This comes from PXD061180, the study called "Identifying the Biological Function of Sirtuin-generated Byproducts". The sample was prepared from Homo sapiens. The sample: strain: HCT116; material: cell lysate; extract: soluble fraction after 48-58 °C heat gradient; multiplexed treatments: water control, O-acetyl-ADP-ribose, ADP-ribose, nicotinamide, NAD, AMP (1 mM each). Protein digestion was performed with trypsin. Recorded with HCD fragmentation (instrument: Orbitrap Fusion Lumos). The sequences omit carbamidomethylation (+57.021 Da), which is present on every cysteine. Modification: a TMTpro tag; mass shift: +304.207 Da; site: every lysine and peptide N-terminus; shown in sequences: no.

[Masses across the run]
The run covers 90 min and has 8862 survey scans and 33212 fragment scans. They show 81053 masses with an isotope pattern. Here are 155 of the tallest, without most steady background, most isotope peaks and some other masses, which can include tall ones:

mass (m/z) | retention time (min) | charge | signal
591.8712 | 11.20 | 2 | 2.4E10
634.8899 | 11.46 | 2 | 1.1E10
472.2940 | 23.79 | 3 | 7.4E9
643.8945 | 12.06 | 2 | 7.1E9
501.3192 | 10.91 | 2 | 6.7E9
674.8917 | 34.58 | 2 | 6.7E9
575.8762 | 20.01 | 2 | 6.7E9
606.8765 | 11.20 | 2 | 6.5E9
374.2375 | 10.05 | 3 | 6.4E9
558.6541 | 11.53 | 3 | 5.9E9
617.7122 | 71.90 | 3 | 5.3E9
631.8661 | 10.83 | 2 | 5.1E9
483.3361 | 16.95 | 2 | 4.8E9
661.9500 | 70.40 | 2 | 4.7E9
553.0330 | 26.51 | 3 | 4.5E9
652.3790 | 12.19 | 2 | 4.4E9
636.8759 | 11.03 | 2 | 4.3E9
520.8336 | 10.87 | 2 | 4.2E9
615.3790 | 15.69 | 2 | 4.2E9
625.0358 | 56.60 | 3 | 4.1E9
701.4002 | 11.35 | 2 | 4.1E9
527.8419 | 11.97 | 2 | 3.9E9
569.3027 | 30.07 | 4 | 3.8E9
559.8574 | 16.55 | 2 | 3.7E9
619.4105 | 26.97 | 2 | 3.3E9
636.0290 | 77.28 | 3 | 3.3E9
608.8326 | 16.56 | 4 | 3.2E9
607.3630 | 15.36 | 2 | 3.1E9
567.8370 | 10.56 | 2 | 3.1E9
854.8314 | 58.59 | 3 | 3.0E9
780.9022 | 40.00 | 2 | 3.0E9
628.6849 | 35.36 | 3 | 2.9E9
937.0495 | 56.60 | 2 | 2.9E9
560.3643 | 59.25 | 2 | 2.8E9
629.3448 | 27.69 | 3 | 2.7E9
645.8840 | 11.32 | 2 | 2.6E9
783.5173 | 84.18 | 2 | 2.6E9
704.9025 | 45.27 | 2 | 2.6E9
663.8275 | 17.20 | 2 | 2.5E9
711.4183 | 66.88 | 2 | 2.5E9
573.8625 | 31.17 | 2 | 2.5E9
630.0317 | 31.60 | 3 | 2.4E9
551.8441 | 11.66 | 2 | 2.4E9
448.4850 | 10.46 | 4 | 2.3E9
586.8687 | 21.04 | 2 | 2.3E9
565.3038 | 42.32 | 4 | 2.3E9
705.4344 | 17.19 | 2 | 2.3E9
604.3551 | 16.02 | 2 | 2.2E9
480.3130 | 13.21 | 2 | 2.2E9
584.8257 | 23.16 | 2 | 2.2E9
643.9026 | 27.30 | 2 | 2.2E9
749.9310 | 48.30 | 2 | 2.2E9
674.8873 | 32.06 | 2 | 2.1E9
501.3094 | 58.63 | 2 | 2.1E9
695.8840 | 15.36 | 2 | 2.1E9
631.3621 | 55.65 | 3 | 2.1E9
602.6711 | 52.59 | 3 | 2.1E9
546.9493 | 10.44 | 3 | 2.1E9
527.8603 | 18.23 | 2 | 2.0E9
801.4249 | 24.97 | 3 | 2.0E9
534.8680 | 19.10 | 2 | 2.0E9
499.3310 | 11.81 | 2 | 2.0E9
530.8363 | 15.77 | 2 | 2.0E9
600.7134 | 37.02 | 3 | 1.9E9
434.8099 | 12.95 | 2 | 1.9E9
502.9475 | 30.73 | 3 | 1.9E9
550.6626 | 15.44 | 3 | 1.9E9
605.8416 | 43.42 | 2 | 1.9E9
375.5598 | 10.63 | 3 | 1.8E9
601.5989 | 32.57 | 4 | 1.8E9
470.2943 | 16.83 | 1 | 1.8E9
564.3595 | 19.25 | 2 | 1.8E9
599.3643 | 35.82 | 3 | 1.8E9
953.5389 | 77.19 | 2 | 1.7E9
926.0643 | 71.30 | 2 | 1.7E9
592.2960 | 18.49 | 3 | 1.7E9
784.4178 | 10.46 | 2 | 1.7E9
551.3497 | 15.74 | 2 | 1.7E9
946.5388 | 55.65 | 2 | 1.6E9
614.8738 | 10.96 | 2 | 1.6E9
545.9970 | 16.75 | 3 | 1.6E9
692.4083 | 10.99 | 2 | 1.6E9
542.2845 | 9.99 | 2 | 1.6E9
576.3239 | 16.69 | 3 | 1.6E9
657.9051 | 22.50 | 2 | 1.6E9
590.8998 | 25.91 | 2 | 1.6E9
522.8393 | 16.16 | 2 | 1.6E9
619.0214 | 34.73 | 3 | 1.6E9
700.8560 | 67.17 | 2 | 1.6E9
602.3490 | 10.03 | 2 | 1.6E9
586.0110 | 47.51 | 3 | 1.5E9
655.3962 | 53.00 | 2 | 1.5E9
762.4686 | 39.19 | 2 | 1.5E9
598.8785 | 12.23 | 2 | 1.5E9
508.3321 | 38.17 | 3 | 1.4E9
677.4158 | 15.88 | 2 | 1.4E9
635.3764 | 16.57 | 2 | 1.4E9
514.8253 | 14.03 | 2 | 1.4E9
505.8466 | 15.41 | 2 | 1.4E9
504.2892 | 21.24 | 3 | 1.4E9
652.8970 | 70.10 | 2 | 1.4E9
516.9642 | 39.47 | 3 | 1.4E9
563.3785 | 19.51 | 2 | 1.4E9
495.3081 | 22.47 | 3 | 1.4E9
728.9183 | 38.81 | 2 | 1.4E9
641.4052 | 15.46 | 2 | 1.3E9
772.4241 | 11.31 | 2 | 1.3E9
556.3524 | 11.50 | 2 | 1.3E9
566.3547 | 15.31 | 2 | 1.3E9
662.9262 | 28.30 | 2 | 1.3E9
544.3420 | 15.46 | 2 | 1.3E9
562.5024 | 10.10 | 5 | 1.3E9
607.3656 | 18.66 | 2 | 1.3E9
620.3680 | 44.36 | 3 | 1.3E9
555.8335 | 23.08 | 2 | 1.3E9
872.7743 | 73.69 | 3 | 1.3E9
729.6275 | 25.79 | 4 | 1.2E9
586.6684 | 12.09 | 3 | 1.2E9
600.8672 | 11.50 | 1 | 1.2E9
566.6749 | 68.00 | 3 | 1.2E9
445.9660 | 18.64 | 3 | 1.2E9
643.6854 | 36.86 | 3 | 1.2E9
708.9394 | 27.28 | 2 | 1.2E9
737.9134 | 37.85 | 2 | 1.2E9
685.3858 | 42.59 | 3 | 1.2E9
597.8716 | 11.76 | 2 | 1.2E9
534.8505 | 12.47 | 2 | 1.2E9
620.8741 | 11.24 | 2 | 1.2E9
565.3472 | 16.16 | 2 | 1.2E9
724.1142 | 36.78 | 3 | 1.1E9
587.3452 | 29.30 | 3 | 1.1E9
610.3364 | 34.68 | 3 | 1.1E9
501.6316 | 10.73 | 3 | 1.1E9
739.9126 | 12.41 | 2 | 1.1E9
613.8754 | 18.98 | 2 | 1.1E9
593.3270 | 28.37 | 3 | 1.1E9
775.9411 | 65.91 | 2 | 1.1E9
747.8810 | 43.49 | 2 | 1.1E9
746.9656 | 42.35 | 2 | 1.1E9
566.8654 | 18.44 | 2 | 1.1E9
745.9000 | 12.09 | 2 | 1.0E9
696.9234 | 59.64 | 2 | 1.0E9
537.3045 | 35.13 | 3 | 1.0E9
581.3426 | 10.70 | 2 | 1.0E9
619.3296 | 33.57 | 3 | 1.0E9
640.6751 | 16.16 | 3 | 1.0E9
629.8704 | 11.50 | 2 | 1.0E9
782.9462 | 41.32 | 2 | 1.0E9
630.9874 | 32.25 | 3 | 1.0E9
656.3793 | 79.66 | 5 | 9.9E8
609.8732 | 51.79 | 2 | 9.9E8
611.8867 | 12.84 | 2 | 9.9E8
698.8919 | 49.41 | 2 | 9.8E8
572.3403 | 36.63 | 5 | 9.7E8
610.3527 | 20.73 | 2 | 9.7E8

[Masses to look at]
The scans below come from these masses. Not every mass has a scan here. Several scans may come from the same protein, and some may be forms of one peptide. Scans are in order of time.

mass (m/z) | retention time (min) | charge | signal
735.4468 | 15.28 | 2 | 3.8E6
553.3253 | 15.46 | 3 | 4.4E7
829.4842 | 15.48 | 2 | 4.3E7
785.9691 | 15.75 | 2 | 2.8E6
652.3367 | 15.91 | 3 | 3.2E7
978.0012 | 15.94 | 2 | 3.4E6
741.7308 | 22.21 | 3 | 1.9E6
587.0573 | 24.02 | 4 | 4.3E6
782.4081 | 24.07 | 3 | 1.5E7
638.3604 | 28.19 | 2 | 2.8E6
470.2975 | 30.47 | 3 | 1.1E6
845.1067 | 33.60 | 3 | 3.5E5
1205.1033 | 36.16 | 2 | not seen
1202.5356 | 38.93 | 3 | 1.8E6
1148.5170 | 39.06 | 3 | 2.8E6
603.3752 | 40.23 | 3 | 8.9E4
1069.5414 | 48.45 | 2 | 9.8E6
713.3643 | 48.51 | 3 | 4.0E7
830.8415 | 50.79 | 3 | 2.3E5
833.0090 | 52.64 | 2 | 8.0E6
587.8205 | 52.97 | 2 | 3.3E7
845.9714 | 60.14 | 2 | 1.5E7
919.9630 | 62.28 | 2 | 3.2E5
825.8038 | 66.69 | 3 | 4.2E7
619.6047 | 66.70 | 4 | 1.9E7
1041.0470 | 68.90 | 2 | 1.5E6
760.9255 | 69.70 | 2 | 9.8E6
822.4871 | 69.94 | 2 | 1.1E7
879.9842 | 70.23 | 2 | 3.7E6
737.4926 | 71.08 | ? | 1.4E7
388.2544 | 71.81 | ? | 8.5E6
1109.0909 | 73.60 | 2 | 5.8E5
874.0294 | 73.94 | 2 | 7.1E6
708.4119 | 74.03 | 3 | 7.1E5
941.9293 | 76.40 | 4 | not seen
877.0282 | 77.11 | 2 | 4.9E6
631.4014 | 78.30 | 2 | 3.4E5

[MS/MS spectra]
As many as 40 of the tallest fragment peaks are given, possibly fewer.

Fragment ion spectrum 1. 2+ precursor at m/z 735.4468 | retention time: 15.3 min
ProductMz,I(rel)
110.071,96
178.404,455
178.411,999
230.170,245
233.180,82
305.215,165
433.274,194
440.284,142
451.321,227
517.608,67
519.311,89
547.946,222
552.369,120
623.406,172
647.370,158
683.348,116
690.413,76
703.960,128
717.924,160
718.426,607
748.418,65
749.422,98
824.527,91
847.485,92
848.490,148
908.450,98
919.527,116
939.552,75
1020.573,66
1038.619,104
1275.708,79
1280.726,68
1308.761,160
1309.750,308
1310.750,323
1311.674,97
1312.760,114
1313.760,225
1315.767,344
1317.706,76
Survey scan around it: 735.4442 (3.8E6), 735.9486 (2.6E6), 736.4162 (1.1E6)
Peptide call: QVDTVATK
Confidence: 0.99
Could also be: n/a
Peak annotations: tag ion (305.215); b1 (433.274); y1 (451.321); y7++ (519.311); y2 (552.369); y3 (623.406); b3 (647.370); b4 (748.418); b5 (847.485)

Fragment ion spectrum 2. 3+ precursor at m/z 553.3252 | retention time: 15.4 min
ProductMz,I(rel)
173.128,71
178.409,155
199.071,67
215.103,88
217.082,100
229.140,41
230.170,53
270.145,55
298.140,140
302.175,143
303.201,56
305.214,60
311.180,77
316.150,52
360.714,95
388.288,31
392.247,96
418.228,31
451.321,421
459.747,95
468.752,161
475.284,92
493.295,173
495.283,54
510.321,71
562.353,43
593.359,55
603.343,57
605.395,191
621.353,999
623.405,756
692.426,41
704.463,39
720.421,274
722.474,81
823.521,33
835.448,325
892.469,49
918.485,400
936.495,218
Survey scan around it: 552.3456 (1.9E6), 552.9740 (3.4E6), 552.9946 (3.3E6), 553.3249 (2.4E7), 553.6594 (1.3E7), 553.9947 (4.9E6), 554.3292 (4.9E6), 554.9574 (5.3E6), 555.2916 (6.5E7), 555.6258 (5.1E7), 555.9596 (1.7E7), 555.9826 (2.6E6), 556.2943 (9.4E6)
Compared with scan 1, this peptide measures about 188.07 Da heavier. The peaks in common include that scan's y1 and y3. Moved by the same mass: that scan's b1 to 621.353 (b3 here), b3 to 835.448 (b5 here), b4 to 936.495 (b6 here).
Peptide call: STQVDTVATK
Confidence: 0.99
Could also be: n/a
Peak annotations: int(DT-H2O) (199.071); int(VD) (215.103); int(DT) (217.082); int(VDT-H2O) (298.140); y3-H2O++ (303.201); tag ion (305.214); int(VDT) (316.150); b1 (392.247); y1 (451.321); b2-H2O (475.284); b2 (493.295); a3 (593.359); b3-H2O (603.343); y3-H2O (605.395); b3 (621.353); y3 (623.405); a4 (692.426); y4-H2O (704.463); b4 (720.421); y4 (722.474); y5 (823.521); b5 (835.448); b6-H2O (918.485); b6 (936.495)

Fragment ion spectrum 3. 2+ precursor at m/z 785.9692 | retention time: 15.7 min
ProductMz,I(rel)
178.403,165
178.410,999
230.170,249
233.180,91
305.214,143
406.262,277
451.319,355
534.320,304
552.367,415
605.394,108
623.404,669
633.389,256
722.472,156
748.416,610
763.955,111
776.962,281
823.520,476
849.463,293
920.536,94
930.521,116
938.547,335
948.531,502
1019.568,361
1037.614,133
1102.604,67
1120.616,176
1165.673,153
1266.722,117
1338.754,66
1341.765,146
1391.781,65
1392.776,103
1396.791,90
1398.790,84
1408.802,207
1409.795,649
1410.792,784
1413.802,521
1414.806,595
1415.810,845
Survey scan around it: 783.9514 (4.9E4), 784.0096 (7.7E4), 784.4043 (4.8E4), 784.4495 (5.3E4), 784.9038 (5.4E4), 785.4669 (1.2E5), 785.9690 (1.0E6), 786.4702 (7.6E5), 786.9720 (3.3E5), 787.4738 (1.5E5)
Compared with scan 2, the neutral mass is about 87.03 Da lighter. Shared peaks include that scan's y1, y3, y4 and y5. Shifted by that mass: that scan's b2 to 406.262 (b1 here), b3 to 534.320 (b2 here), b4 to 633.389 (b3 here), b5 to 748.416 (b4 here), b6 to 849.463 (b5 here).
Peptide call: TQVDTVATK
Confidence: 0.99
Could also be: n/a
Peak annotations: tag ion (305.214); b1 (406.262); y1 (451.319); b2 (534.320); y2 (552.367); a3 (605.394); y3 (623.404); b3 (633.389); y4 (722.472); b4 (748.416); precursor-H2O++ (776.962); y5 (823.520); b5 (849.463); y6-H2O (920.536); b6-H2O (930.521); y6 (938.547); b6 (948.531); b7 (1019.568); y7 (1037.614); b8-H2O (1102.604); b8 (1120.616); y8 (1165.673)

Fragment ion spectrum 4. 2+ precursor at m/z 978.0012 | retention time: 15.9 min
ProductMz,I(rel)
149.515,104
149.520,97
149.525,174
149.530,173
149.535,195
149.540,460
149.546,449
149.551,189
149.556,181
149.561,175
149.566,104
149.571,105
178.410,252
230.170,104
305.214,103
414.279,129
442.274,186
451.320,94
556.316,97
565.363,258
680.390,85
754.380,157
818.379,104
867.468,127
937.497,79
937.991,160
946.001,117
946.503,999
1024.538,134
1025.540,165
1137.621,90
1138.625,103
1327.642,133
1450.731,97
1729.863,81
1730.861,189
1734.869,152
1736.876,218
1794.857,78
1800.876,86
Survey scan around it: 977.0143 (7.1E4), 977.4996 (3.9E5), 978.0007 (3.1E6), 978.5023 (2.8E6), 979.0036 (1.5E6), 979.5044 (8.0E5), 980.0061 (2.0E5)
Peptide call: HNM[+15.9949]DIGTWDNK
Confidence: 0.99
Could also be: n/a
Peak annotations: tag ion (305.214); a1 (414.279); b1 (442.274); y1 (451.320); b2 (556.316); y2 (565.363); y3 (680.390); b4-CH4SO (754.380); b4 (818.379); b5-CH4SO (867.468); precursor-CH4SO++ (946.001); y6 (1024.538); b7-CH4SO (1025.540); y7 (1137.621); y7 isotope (1138.625)

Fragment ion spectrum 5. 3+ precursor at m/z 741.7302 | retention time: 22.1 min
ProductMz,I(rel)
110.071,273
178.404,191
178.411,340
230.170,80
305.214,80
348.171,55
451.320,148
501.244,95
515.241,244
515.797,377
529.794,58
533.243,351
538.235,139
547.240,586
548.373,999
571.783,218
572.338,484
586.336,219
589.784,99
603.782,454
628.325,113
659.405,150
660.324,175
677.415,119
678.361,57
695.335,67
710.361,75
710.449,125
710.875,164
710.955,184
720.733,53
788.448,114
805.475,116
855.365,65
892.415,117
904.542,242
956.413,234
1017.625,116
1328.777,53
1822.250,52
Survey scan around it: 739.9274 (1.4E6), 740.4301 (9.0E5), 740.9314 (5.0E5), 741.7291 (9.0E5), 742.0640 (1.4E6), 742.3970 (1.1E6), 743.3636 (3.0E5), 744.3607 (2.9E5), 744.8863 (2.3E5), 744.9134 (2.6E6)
Peptide call: M[+15.9949]NECTHLIVQEPK
Confidence: 0.99
Could also be: n/a
Peak annotations: H immonium (110.071); tag ion (305.214); y1 (451.320); b6-H2O++ (538.235); b6++ (547.240); y2 (548.373); b7++ (603.782); y3-H2O (659.405); b8++ (660.324); y3 (677.415); b3 (695.335); y4-NH3 (788.448); y4 (805.475); b4 (855.365); b5-CH4SO (892.415); y5 (904.542); b5 (956.413); y6 (1017.625)

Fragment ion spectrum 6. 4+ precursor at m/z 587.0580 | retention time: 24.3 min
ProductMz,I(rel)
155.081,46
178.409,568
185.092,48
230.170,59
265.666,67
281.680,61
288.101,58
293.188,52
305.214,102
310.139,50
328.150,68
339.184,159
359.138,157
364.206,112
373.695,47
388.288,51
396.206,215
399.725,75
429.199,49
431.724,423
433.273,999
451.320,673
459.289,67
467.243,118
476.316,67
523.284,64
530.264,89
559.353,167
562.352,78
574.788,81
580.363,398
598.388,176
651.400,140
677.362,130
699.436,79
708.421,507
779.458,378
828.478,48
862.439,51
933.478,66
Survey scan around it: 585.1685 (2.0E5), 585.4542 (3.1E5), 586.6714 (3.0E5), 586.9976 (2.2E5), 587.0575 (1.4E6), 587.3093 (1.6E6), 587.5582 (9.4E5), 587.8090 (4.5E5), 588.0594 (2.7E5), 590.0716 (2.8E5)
Peptide call: QPM[+15.9949]NAASGAAM[+15.9949]SLAGAEK
Confidence: 0.99
Could also be: n/a
Peak annotations: y2-H2O++ (281.680); tag ion (305.214); int(PM[+15.9949]N) (359.138); b1 (433.273); y1 (451.320); y2-H2O (562.352); y2 (580.363); y3 (651.400); b3 (677.362); y4 (708.421); y5 (779.458); b5 (862.439); b6 (933.478)

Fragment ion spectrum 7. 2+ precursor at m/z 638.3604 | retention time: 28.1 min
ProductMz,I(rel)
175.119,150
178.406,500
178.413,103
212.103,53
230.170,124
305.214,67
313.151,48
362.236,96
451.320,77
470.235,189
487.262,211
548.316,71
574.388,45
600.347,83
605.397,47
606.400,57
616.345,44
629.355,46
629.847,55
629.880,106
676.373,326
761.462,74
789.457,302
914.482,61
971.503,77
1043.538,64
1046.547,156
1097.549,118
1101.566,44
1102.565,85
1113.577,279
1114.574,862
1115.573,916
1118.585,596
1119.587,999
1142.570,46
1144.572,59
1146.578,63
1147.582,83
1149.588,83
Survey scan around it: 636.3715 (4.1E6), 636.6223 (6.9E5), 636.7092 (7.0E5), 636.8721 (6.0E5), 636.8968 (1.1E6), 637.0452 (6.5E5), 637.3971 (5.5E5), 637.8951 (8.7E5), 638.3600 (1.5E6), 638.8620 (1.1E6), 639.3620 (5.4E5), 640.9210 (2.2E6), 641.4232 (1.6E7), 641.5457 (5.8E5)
Peptide call: GWQLPNTR
Confidence: 0.98
Could also be: n/a
Peak annotations: y1 (175.119); tag ion (305.214); int(PNT) (313.151); b1 (362.236); y4-NH3 (470.235); y4 (487.262); b2 (548.316); y5 (600.347); precursor-H2O++ (629.355); precursor-NH3++ (629.847); b3 (676.373); a4 (761.462); b4 (789.457); y7 (914.482)

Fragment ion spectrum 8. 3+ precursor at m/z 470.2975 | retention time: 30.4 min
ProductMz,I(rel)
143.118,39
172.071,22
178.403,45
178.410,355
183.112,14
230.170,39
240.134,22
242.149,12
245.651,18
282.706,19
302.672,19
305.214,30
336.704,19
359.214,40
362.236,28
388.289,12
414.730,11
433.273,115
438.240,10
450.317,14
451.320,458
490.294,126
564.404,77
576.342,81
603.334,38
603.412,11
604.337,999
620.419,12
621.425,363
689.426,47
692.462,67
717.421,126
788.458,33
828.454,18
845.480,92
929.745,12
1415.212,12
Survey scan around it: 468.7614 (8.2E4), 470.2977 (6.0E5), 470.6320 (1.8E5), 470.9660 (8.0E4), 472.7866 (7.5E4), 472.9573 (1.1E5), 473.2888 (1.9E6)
Peptide call: GAGNLAGLK
Confidence: 0.99
Could also be: n/a
Peak annotations: int(GN) (172.071); int(LAG) (242.149); y2++ (282.706); tag ion (305.214); b1 (362.236); b2 (433.273); y1 (451.320); b3 (490.294); y2 (564.404); a4 (576.342); y3-H2O (603.412); b4 (604.337); y3 (621.425); a5 (689.426); y4 (692.462); b5 (717.421); b6 (788.458); b7-NH3 (828.454); b7 (845.480)

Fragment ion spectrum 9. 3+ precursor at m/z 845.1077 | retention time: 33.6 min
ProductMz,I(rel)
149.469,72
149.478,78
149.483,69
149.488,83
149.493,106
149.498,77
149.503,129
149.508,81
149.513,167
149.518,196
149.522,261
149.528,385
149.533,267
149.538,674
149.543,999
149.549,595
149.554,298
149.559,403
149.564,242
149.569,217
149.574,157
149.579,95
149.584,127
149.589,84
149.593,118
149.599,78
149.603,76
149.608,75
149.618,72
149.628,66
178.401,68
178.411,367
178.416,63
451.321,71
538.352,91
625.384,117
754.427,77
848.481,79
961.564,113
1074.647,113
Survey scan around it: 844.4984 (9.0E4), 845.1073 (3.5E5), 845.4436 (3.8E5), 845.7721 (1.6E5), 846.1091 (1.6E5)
Peptide call: QLSQSLITCNDSQESSK
Confidence: 0.90
Could also be: n/a
Peak annotations: y1 (451.321); y2 (538.352); y3 (625.384); y4 (754.427); b5 (848.481); b6 (961.564); b7 (1074.647)

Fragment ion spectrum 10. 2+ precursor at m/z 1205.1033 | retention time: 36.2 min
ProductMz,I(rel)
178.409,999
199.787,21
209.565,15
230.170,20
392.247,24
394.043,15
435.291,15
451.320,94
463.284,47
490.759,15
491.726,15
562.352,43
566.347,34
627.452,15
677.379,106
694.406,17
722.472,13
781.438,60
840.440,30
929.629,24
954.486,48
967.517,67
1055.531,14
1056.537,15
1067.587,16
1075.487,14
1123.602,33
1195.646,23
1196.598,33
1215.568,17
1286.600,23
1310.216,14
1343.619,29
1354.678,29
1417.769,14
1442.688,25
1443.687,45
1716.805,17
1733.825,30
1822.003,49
Peptide call: SAVDYNTCAGVWSQDK
Confidence: 0.99
Could also be: n/a
Peak annotations: b1 (392.247); a2 (435.291); y1 (451.320); b2 (463.284); b3 (562.352); y2 (566.347); b4 (677.379); y3 (694.406); y4 (781.438); b5 (840.440); b6 (954.486); y5 (967.517); b7 (1055.531); b7 isotope (1056.537); y7 (1123.602); precursor-NH3++ (1196.598); b8 (1215.568); b9 (1286.600); b10 (1343.619); y9 (1354.678); b11 (1442.688)

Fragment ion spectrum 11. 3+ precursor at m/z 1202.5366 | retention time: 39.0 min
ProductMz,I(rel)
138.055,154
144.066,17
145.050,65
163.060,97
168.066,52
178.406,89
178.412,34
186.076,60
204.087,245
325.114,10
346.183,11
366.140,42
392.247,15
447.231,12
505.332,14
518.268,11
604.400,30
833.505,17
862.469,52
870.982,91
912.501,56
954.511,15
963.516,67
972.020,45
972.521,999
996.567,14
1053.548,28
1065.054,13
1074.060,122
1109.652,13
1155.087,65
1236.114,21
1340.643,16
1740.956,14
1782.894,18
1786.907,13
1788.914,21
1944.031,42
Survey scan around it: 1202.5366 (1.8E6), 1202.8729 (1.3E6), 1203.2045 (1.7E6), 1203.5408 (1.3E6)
Peptide call: SLVTQYLN[+1864.6342]ATGNR
Confidence: 0.90
Could also be: n/a
Peak annotations: ox HexNAc fragment (138.055); ox HexNAc fragment (144.066); ox HexNAc-2H2O (168.066); ox HexNAc-H2O (186.076); ox HexNAc (204.087); y3 (346.183); ox HexHexNAc (366.140); b1 (392.247); y4 (447.231); b2 (505.332); y5 (518.268); b3 (604.400); b5 (833.505); Y0++ (870.982); Y1++ (972.521); b6 (996.567); Y2++ (1074.060); b7 (1109.652); Y3++ (1155.087); Y4++ (1236.114); Y0 (1740.956); Y1 (1944.031)

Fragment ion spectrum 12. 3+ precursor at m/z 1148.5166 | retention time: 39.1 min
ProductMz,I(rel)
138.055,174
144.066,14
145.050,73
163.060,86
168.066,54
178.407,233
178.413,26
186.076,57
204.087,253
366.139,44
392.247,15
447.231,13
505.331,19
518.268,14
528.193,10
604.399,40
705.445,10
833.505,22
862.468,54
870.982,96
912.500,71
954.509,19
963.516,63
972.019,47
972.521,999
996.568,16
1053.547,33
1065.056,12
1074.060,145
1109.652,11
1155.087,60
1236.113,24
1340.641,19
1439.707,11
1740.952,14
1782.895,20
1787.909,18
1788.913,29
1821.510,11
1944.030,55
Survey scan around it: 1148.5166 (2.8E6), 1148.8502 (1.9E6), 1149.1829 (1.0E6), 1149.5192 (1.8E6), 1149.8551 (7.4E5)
Peptide call: SLVTQYLN[+1702.5813]ATGNR
Confidence: 0.90
Could also be: n/a
Peak annotations: ox HexNAc fragment (138.055); ox HexNAc fragment (144.066); ox HexNAc-2H2O (168.066); ox HexNAc-H2O (186.076); ox HexNAc (204.087); ox HexHexNAc (366.139); b1 (392.247); y4 (447.231); b2 (505.331); y5 (518.268); ox Hex2HexNAc (528.193); b3 (604.399); b4 (705.445); b5 (833.505); Y0++ (870.982); Y1++ (972.521); b6 (996.568); Y2++ (1074.060); b7 (1109.652); Y3++ (1155.087); Y4++ (1236.113); Y0 (1740.952); Y1 (1944.030)

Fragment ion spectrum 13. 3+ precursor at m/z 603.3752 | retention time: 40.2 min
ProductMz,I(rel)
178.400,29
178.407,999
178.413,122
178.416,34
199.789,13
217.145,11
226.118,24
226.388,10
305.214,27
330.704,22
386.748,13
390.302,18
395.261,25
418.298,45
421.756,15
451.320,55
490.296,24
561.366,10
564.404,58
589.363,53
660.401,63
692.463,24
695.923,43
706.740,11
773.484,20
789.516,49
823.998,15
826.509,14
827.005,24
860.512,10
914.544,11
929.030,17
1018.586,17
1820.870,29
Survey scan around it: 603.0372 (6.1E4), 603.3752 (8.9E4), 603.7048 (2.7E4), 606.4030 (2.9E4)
Peptide call: NAVALSASPQLK selected as M+1
Confidence: 0.90
Could also be: n/a
Peak annotations: tag ion (305.214); y4-NH3++ (386.748); y4++ (395.261); y1 (451.320); b2 (490.296); a3 (561.366); y2 (564.404); b3 (589.363); b4 (660.401); y3 (692.463); b5 (773.484); y4 (789.516); b6 (860.512); b8 (1018.586)

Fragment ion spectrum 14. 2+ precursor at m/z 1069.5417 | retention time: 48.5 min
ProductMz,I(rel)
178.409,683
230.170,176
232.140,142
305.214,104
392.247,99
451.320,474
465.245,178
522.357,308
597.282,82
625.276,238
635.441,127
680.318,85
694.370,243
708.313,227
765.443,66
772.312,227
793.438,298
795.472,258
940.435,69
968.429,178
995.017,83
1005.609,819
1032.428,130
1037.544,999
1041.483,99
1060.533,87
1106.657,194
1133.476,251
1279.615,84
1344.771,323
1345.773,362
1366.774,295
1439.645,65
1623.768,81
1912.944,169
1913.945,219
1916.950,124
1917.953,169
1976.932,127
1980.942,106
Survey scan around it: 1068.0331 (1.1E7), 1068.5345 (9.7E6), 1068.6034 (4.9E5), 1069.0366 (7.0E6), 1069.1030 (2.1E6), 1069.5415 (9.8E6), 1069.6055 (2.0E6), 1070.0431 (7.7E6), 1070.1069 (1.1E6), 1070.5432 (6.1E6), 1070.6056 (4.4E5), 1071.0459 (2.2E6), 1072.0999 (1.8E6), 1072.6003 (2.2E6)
Peptide call: CCM[+15.9949]PYTPICIAK
Confidence: 0.99
Could also be: n/a
Peak annotations: tag ion (305.214); y1 (451.320); b1 (465.245); y2 (522.357); a2 (597.282); b2 (625.276); y3 (635.441); b3-CH4SO (708.313); b3 (772.312); y4 (795.472); b5-CH4SO (968.429); y6 (1005.609); b5 (1032.428); precursor-CH4SO++ (1037.544); precursor-H2O++ (1060.533); y7 (1106.657); b6 (1133.476); b8-CH4SO (1279.615); y9 (1366.774); b9-CH4SO (1439.645); b11-CH4SO (1623.768)

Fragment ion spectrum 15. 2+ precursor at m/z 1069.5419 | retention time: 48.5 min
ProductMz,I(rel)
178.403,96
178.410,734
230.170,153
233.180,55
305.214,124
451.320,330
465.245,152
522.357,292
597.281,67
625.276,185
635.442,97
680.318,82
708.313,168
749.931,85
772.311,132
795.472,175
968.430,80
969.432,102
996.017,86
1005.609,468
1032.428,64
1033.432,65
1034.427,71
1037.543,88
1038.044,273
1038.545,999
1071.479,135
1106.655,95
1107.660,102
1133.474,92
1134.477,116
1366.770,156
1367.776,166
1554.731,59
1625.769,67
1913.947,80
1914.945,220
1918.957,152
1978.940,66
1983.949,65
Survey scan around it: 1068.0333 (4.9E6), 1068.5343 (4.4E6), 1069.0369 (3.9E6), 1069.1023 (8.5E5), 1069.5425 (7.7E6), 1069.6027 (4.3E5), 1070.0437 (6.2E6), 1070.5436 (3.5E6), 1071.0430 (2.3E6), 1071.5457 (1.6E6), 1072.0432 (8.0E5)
The same precursor as scan 14 and at about the same time. Shared peaks include scan 14's b6, y1, y2, y3, y4, y6, y7 and y9.
Peptide call: CCM[+15.9949]PYTPICIAK
Confidence: 0.99
Could also be: n/a
Peak annotations: tag ion (305.214); y1 (451.320); b1 (465.245); y2 (522.357); a2 (597.281); b2 (625.276); y3 (635.442); b3-CH4SO (708.313); b3 (772.311); y4 (795.472); b5-CH4SO (968.430); y6 (1005.609); b5 (1032.428); b5 isotope (1033.432); b5 2nd isotope (1034.427); precursor-CH4SO++ (1037.543); y7 (1106.655); y7 isotope (1107.660); b6 (1133.474); b6 isotope (1134.477); y9 (1366.770); y9 isotope (1367.776)

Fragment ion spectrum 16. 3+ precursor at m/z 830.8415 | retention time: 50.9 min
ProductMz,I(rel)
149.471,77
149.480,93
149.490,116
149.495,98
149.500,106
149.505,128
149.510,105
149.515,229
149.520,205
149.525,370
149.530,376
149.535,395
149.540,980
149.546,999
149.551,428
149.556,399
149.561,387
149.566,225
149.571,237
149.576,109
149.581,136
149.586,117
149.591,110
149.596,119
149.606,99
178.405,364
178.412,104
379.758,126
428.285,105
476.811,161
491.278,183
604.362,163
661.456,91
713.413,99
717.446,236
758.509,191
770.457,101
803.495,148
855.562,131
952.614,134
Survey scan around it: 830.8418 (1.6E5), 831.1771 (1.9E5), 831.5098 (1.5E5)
Peptide call: TKN[+0.9840]GIAGSSLPPPPIK
Confidence: 0.65
Could also be: n/a
Peak annotations: y4++ (379.758); y5++ (428.285); y6++ (476.811); y3 (661.456); b9++ (713.413); y4 (758.509); y5 (855.562); y6 (952.614)

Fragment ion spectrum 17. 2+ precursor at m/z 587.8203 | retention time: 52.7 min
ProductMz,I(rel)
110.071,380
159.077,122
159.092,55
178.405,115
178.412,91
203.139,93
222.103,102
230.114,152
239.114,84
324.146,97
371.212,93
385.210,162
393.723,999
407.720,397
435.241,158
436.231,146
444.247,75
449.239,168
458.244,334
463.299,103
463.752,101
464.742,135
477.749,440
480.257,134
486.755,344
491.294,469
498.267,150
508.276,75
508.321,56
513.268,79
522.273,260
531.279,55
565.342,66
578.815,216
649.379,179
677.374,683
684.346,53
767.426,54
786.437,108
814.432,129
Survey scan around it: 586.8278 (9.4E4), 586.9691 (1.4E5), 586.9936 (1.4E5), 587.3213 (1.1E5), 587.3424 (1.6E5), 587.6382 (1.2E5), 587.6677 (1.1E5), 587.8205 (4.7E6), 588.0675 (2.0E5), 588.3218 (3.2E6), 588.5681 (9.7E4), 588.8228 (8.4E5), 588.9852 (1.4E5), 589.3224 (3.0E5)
Peptide call: WWHTGAL
Confidence: 0.99
Could also be: n/a
Peak annotations: H immonium (110.071); int(TG) (159.077); W immonium (159.092); y2 (203.139); int(TGA) (230.114); int(HT) (239.114); int(WH) (324.146); b4-H2O++ (449.239); b4++ (458.244); a1 (463.299); b5-H2O++ (477.749); y5-H2O (480.257); b5++ (486.755); b1 (491.294); y5 (498.267); b6-H2O++ (513.268); b6++ (522.273); precursor-H2O++ (578.815); a2 (649.379); b2 (677.374); y6 (684.346); a3 (786.437); b3 (814.432)

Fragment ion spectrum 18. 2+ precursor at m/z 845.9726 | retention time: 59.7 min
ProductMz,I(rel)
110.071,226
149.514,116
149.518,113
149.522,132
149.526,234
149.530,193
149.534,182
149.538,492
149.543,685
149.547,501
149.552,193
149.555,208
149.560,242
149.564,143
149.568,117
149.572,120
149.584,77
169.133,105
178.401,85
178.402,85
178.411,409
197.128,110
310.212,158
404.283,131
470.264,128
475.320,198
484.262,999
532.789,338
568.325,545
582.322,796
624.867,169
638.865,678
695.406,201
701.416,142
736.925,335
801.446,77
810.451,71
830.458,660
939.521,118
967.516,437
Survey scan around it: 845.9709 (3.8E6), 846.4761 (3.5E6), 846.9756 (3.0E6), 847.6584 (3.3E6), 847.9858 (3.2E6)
Peptide call: none found

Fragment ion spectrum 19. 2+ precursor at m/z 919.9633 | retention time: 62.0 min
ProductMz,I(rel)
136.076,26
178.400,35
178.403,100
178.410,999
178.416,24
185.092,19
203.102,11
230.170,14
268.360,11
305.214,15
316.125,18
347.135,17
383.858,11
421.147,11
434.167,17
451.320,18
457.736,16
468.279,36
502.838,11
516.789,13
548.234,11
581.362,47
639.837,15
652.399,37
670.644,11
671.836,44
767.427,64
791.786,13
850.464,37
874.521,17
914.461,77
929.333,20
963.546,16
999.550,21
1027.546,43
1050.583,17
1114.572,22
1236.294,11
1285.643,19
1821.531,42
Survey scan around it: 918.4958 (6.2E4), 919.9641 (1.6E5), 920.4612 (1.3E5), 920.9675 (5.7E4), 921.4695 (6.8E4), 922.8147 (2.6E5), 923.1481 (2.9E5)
Peptide call: YIADM[+15.9949]ISGNGYTTI
Confidence: 0.99
Could also be: n/a
Peak annotations: Y immonium (136.076); tag ion (305.214); b1 (468.279); b2 (581.362); b3 (652.399); b4 (767.427); b5-CH4SO (850.464); b5 (914.461); b6-CH4SO (963.546); a6 (999.550); b6 (1027.546); b7-CH4SO (1050.583); b7 (1114.572); b9 (1285.643)

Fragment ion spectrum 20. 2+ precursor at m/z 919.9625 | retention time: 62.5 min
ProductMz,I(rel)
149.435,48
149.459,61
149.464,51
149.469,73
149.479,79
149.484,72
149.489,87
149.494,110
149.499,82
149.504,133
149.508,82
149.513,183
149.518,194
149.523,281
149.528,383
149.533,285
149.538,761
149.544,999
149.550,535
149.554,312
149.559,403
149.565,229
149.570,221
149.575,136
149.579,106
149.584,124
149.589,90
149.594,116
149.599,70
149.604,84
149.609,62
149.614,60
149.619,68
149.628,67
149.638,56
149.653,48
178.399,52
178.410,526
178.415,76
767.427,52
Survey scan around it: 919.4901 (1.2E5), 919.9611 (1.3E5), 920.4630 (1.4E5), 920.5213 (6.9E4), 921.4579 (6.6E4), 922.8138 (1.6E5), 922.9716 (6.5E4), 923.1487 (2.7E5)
Peptide call: YIADM[+15.9949]ISGNGYTTI
Confidence: 0.60
Could also be: n/a
Peak annotations: b4 (767.427)

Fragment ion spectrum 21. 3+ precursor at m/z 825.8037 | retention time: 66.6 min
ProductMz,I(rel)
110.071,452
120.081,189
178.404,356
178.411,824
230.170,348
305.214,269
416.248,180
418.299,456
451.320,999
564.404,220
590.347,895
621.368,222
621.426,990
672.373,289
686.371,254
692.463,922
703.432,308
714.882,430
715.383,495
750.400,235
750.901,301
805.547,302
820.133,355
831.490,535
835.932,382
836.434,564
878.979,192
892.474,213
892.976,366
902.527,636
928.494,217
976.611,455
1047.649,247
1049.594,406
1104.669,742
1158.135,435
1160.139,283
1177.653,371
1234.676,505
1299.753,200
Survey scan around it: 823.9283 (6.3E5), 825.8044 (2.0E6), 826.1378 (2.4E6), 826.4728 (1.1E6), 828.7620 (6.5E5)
Compared with scan 8, the neutral mass is about 1066.52 Da heavier. The peaks in common include scan 8's y1, y2, y3 and y4.
Peptide call: IGDLQAFQGHGAGNLAGLK
Confidence: 0.99
Could also be: n/a
Peak annotations: H immonium (110.071); F immonium (120.081); tag ion (305.214); b1 (418.299); y1 (451.320); y2 (564.404); b3 (590.347); y10++ (621.368); y3 (621.426); b10++ (686.371); y4 (692.463); b4 (703.432); b11++ (714.882); b11++ isotope (715.383); b12++ (750.400); b12++ isotope (750.901); y5 (805.547); precursor-NH3+++ (820.133); b5 (831.490); b14++ (835.932); b14++ isotope (836.434); b15++ (892.474); b15++ isotope (892.976); b6 (902.527); y7 (976.611); y8 (1047.649); b7 (1049.594); y9 (1104.669); b8 (1177.653); b9 (1234.676)

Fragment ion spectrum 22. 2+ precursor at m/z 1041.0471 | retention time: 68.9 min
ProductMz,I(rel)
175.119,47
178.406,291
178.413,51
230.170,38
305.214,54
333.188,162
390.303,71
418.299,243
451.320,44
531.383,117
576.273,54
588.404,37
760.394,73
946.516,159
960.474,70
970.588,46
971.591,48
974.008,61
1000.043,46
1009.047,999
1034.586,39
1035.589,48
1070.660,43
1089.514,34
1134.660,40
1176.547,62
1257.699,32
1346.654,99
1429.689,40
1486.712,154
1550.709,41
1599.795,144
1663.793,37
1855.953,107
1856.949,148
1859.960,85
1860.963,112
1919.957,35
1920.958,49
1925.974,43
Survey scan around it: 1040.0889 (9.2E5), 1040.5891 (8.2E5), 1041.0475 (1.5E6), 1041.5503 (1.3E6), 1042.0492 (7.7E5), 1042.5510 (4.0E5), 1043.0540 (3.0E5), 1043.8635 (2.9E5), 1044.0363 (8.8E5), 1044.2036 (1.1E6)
Peptide call: LLGM[+15.9949]GLSEAEAIGADSAR
Confidence: 0.99
Could also be: n/a
Peak annotations: y1 (175.119); tag ion (305.214); y3 (333.188); a1 (390.303); b1 (418.299); b2 (531.383); y6 (576.273); b3 (588.404); y8 (760.394); y10 (960.474); precursor-CH4SO++ (1009.047); y11 (1089.514); y12 (1176.547); b10-CH4SO (1257.699); y14 (1346.654); y15-CH4SO (1429.689); y16-CH4SO (1486.712); y16 (1550.709); y17-CH4SO (1599.795); y17 (1663.793)

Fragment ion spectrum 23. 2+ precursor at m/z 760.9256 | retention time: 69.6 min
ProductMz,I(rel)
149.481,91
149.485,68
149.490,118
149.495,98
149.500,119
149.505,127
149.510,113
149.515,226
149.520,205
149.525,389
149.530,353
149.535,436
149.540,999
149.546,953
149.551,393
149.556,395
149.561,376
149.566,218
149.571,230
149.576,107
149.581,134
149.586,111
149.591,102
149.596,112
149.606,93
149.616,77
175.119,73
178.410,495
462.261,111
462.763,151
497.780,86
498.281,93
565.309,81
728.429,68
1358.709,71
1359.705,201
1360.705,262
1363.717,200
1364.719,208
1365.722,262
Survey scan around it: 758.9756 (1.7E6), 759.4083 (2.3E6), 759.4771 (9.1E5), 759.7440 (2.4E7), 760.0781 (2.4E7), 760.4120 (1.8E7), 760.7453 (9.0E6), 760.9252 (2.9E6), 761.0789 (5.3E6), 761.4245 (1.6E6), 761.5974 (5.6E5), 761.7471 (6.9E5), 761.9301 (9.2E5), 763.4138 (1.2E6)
Peptide call: YIFVENLYR
Confidence: 0.90
Could also be: n/a
Peak annotations: y1 (175.119); y4 (565.309); b3 (728.429)

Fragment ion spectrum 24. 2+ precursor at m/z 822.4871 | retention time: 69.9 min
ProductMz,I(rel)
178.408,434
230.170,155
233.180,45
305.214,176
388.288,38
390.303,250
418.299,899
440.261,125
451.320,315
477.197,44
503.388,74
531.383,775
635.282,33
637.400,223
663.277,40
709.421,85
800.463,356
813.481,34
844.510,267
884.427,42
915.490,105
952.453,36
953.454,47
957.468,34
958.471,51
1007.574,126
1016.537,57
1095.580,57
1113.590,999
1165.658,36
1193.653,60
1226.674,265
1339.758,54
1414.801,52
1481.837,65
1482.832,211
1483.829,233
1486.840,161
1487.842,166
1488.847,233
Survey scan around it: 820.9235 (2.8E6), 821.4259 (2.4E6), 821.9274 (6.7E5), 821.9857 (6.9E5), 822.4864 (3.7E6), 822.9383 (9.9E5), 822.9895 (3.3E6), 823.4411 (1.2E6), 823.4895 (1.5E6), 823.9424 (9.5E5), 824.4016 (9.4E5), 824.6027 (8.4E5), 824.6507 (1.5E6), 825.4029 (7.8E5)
Peptide call: IIPTDYWK
Confidence: 0.99
Could also be: n/a
Peak annotations: tag ion (305.214); a1 (390.303); b1 (418.299); y1 (451.320); int(PTDY) (477.197); a2 (503.388); b2 (531.383); y2 (637.400); int(PTDYW) (663.277); y3 (800.463); precursor-H2O++ (813.481); b5 (844.510); y4 (915.490); b6 (1007.574); y5 (1016.537); y6-H2O (1095.580); y6 (1113.590); a7 (1165.658); b7 (1193.653); y7 (1226.674)

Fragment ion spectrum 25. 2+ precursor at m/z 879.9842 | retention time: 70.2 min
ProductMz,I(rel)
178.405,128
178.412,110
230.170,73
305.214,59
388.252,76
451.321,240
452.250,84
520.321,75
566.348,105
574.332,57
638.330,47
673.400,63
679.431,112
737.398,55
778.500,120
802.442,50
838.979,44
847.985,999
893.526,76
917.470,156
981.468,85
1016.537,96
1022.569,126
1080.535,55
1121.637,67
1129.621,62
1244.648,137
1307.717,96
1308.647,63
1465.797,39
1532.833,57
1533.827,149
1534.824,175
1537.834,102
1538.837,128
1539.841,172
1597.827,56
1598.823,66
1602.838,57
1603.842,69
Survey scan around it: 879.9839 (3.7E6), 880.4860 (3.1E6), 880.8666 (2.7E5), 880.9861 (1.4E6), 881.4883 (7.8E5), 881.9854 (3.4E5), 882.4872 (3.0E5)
Peptide call: M[+15.9949]WVEDVLDK
Confidence: 0.99
Could also be: n/a
Peak annotations: tag ion (305.214); y1 (451.321); b1 (452.250); y2 (566.348); b2-CH4SO (574.332); b2 (638.330); b3-CH4SO (673.400); y3 (679.431); b3 (737.398); y4 (778.500); b4-CH4SO (802.442); precursor-CH4SO++ (847.985); y5 (893.526); b5-CH4SO (917.470); b5 (981.468); b6-CH4SO (1016.537); y6 (1022.569); b6 (1080.535); y7 (1121.637); b7-CH4SO (1129.621); b8-CH4SO (1244.648); y8 (1307.717); b8 (1308.647)

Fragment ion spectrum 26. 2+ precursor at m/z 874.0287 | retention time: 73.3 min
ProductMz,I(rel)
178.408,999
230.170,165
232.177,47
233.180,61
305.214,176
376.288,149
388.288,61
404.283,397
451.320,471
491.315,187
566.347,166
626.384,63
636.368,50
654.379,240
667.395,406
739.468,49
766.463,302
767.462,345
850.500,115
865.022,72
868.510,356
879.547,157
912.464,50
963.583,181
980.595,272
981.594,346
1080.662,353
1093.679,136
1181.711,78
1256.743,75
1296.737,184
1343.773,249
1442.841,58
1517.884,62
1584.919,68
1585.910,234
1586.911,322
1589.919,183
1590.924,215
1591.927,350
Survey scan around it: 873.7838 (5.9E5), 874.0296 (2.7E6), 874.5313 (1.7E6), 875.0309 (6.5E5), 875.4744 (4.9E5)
Peptide call: VSYLTLVTDK
Confidence: 0.99
Could also be: n/a
Peak annotations: tag ion (305.214); a1 (376.288); b1 (404.283); y1 (451.320); b2 (491.315); y2 (566.347); a3 (626.384); b3-H2O (636.368); b3 (654.379); y3 (667.395); a4 (739.468); y4 (766.463); b4 (767.462); b5-H2O (850.500); precursor-H2O++ (865.022); b5 (868.510); y5 (879.547); b6-H2O (963.583); y6 (980.595); b6 (981.594); b7 (1080.662); y7 (1093.679); b8 (1181.711); y8 (1256.743); b9 (1296.737); y9 (1343.773)

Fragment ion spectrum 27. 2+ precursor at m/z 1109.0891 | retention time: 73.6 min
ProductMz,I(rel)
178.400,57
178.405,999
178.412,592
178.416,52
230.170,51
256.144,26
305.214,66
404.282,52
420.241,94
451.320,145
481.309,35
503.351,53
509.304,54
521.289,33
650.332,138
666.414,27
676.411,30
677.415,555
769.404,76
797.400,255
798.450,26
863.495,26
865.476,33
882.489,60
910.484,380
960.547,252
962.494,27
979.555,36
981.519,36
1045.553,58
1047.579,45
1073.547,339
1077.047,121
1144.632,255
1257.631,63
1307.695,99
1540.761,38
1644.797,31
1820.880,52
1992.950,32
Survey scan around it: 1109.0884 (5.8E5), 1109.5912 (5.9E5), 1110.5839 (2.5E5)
Peptide call: DTEFIYPSPWPEK
Confidence: 0.99
Could also be: n/a
Peak annotations: tag ion (305.214); b1 (420.241); y1 (451.320); b2 (521.289); b3 (650.332); y3 (677.415); a4 (769.404); b4 (797.400); y4 (863.495); a5 (882.489); b5 (910.484); y5 (960.547); a6 (1045.553); y6 (1047.579); b6 (1073.547); y7 (1144.632); b8 (1257.631); y8 (1307.695); b10 (1540.761)

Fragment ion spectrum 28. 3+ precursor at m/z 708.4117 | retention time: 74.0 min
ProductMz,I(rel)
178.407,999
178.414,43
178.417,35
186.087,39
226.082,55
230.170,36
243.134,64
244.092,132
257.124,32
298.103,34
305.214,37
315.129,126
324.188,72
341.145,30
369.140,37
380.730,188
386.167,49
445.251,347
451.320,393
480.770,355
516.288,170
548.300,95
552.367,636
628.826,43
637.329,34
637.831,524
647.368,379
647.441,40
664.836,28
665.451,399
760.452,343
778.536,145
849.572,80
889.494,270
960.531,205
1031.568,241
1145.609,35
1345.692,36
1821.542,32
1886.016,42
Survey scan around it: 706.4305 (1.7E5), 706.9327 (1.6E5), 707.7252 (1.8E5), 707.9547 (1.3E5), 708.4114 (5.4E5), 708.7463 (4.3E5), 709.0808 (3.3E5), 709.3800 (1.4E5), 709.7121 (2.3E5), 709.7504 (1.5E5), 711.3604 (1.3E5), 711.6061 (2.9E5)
Peptide call: NEVIEAANEALLTK
Confidence: 0.99
Could also be: n/a
Peak annotations: int(AN) (186.087); int(NE-H2O) (226.082); int(IE) (243.134); int(NE) (244.092); int(AAN) (257.124); tag ion (305.214); int(ANE) (315.129); int(EAAN) (386.167); y1 (451.320); b2 (548.300); y2 (552.367); b3 (647.368); y3-H2O (647.441); y3 (665.451); b4 (760.452); y4 (778.536); y5 (849.572); b5 (889.494); b6 (960.531); b7 (1031.568); b8 (1145.609); b10 (1345.692)

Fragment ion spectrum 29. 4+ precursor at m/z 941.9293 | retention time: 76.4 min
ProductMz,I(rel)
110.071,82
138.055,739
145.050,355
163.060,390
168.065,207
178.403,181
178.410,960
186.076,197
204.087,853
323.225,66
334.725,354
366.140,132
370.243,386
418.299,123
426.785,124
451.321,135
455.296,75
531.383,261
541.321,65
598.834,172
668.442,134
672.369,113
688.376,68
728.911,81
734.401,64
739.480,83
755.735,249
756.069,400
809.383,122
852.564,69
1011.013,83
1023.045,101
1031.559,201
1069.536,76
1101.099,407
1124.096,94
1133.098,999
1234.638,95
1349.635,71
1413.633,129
Peptide call: LLHALGGDDFLGM[+15.9949]LN[+1702.5813]R
Confidence: 0.90
Could also be: n/a
Peak annotations: H immonium (110.071); ox HexNAc fragment (138.055); ox HexNAc-2H2O (168.065); ox HexNAc-H2O (186.076); ox HexNAc (204.087); b3++ (334.725); ox HexHexNAc (366.140); b4++ (370.243); b1 (418.299); b5++ (426.785); b6++ (455.296); b2 (531.383); b8++ (541.321); b9++ (598.834); b3 (668.442); b10++ (672.369); b11++ (728.911); b4 (739.480); Y1+++ (755.735); Y1+++ isotope (756.069); b5 (852.564); Y0++ (1031.559); Y1++ (1133.098); Y2++ (1234.638)

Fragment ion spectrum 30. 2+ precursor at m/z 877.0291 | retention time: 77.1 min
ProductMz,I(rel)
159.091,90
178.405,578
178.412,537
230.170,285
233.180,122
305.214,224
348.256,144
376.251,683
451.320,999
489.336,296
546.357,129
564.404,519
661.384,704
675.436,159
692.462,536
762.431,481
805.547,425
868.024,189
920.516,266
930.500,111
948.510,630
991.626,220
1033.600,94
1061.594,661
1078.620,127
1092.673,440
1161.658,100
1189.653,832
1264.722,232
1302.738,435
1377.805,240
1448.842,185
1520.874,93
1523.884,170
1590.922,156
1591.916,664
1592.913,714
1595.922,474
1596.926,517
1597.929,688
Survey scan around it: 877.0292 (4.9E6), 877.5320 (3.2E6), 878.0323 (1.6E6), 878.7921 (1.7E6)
Peptide call: ALGDTWLQIK
Confidence: 0.99
Could also be: n/a
Peak annotations: W immonium (159.091); tag ion (305.214); a1 (348.256); b1 (376.251); y1 (451.320); b2 (489.336); b3 (546.357); y2 (564.404); b4 (661.384); y3-NH3 (675.436); y3 (692.462); b5 (762.431); y4 (805.547); precursor-H2O++ (868.024); a6 (920.516); b6-H2O (930.500); b6 (948.510); y5 (991.626); a7 (1033.600); b7 (1061.594); y6 (1092.673); a8 (1161.658); b8 (1189.653); y8 (1264.722); b9 (1302.738); y9 (1377.805)

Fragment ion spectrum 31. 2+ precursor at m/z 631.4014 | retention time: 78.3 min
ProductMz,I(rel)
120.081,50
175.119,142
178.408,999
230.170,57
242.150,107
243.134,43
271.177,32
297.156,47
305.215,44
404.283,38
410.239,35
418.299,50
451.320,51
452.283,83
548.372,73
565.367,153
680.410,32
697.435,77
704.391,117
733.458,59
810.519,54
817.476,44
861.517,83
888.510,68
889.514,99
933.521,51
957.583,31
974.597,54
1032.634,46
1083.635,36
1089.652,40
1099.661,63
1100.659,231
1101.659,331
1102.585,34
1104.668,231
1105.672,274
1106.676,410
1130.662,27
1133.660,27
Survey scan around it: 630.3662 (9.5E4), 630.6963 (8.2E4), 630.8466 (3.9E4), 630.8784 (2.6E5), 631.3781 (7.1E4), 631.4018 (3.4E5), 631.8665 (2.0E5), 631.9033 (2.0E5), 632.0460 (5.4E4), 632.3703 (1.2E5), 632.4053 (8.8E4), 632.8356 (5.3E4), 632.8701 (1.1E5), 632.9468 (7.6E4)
Peptide call: FLPAQLLR
Confidence: 0.99
Could also be: n/a
Peak annotations: F immonium (120.081); y1 (175.119); y2-NH3 (271.177); tag ion (305.215); b1 (452.283); b2 (565.367); y6-NH3 (680.410); y6 (697.435); b4 (733.458); y7 (810.519); b5 (861.517); b6 (974.597)

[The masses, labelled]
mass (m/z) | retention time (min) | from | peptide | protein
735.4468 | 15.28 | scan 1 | QVDTVATK | SLC3A2
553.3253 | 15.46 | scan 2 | STQVDTVATK | SLC3A2
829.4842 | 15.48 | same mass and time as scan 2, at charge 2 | STQVDTVATK | SLC3A2
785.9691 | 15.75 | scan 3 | TQVDTVATK | SLC3A2
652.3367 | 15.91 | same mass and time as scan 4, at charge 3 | HNM[+15.9949]DIGTWDNK | YTHDF2 (or a close relative)
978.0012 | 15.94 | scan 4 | HNM[+15.9949]DIGTWDNK | YTHDF2 (or a close relative)
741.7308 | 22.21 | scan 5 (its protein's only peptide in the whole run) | M[+15.9949]NECTHLIVQEPK | TOPBP1 (rests on one peptide)
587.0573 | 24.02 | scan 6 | QPM[+15.9949]NAASGAAM[+15.9949]SLAGAEK | SLC3A2
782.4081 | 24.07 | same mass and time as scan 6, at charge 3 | QPM[+15.9949]NAASGAAM[+15.9949]SLAGAEK | SLC3A2
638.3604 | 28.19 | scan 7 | GWQLPNTR | CMBL
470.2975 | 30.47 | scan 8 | GAGNLAGLK | SLC3A2
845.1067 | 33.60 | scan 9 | QLSQSLITCNDSQESSK | CCDC18
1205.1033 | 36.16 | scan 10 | SAVDYNTCAGVWSQDK | YTHDF2
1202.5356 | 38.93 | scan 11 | SLVTQYLN[+1864.6342]ATGNR | SLC3A2
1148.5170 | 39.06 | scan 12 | SLVTQYLN[+1702.5813]ATGNR | SLC3A2
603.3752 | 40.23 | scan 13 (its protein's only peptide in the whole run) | NAVALSASPQLK selected as M+1 | TOPBP1 (rests on one peptide)
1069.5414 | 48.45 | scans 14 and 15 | CCM[+15.9949]PYTPICIAK | XPNPEP1
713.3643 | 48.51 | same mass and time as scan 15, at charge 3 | CCM[+15.9949]PYTPICIAK | XPNPEP1
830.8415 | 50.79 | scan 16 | TKN[+0.9840]GIAGSSLPPPPIK (uncertain) | YTHDF2, if the peptide is right
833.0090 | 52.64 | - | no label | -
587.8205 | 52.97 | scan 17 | WWHTGAL | SLC3A2
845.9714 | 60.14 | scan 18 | no label | -
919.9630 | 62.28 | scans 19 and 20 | YIADM[+15.9949]ISGNGYTTI | CMBL
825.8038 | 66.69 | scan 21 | IGDLQAFQGHGAGNLAGLK | SLC3A2
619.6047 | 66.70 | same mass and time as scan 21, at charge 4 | IGDLQAFQGHGAGNLAGLK | SLC3A2
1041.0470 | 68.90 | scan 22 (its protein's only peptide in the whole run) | LLGM[+15.9949]GLSEAEAIGADSAR | PIH1D1 (rests on one peptide)
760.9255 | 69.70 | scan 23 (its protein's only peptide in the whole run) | YIFVENLYR | TK2 (rests on one peptide)
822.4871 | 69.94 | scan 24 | IIPTDYWK | XPNPEP1
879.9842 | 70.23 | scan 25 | M[+15.9949]WVEDVLDK | PCYOX1
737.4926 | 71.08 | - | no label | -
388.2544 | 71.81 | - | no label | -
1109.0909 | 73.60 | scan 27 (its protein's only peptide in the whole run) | DTEFIYPSPWPEK | XRN1 (rests on one peptide)
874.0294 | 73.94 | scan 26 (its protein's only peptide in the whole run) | VSYLTLVTDK | ATG5 (rests on one peptide)
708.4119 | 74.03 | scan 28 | NEVIEAANEALLTK | CCDC18
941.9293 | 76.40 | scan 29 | LLHALGGDDFLGM[+15.9949]LN[+1702.5813]R | PCYOX1
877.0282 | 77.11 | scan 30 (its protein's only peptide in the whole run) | ALGDTWLQIK | VGLL4 (rests on one peptide)
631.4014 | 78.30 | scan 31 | FLPAQLLR | SLC3A2

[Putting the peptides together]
- Scans 1, 2, 3, 6, 8, 11, 12, 17, 21 and 31: 9 peptides of Amino acid transporter heavy chain SLC3A2 (SLC3A2, P08195). These scans cover residues 123-140, 218-224, 227-245, 320-329, 417-429 and 444-451 of its 630 residues.
- Scans 4 and 10: 2 peptides of YTH domain-containing family protein 2 (YTHDF2, Q9Y5A9). These scans cover residues 271-281 and 475-490 of its 579 residues. 1 of the peptides could also come from a close relative. Scan 16 may belong here too.
- Scans 5 and 13: 2 peptides of DNA topoisomerase 2-binding protein 1 (TOPBP1, Q92547). These scans cover residues 235-247 and 881-892 of its 1522 residues.
- Scans 7 and 19: 2 peptides of Carboxymethylenebutenolidase homolog (CMBL, Q96DG6). These scans cover residues 53-74 of its 245 residues. Scan 20 may belong here too.
- Scans 9 and 28: 2 peptides of Coiled-coil domain-containing protein 18 (CCDC18, Q5T9S5). These scans cover residues 466-482 and 1281-1294 of its 1454 residues.
- Scans 14, 15 and 24: 2 peptides of Xaa-Pro aminopeptidase 1 (XPNPEP1, Q9NQW7). These scans cover residues 123-130 and 308-319 of its 623 residues.
- Scans 25 and 29: 2 peptides of Prenylcysteine oxidase 1 (PCYOX1, Q9UHG3). These scans cover residues 154-162 and 182-197 of its 505 residues.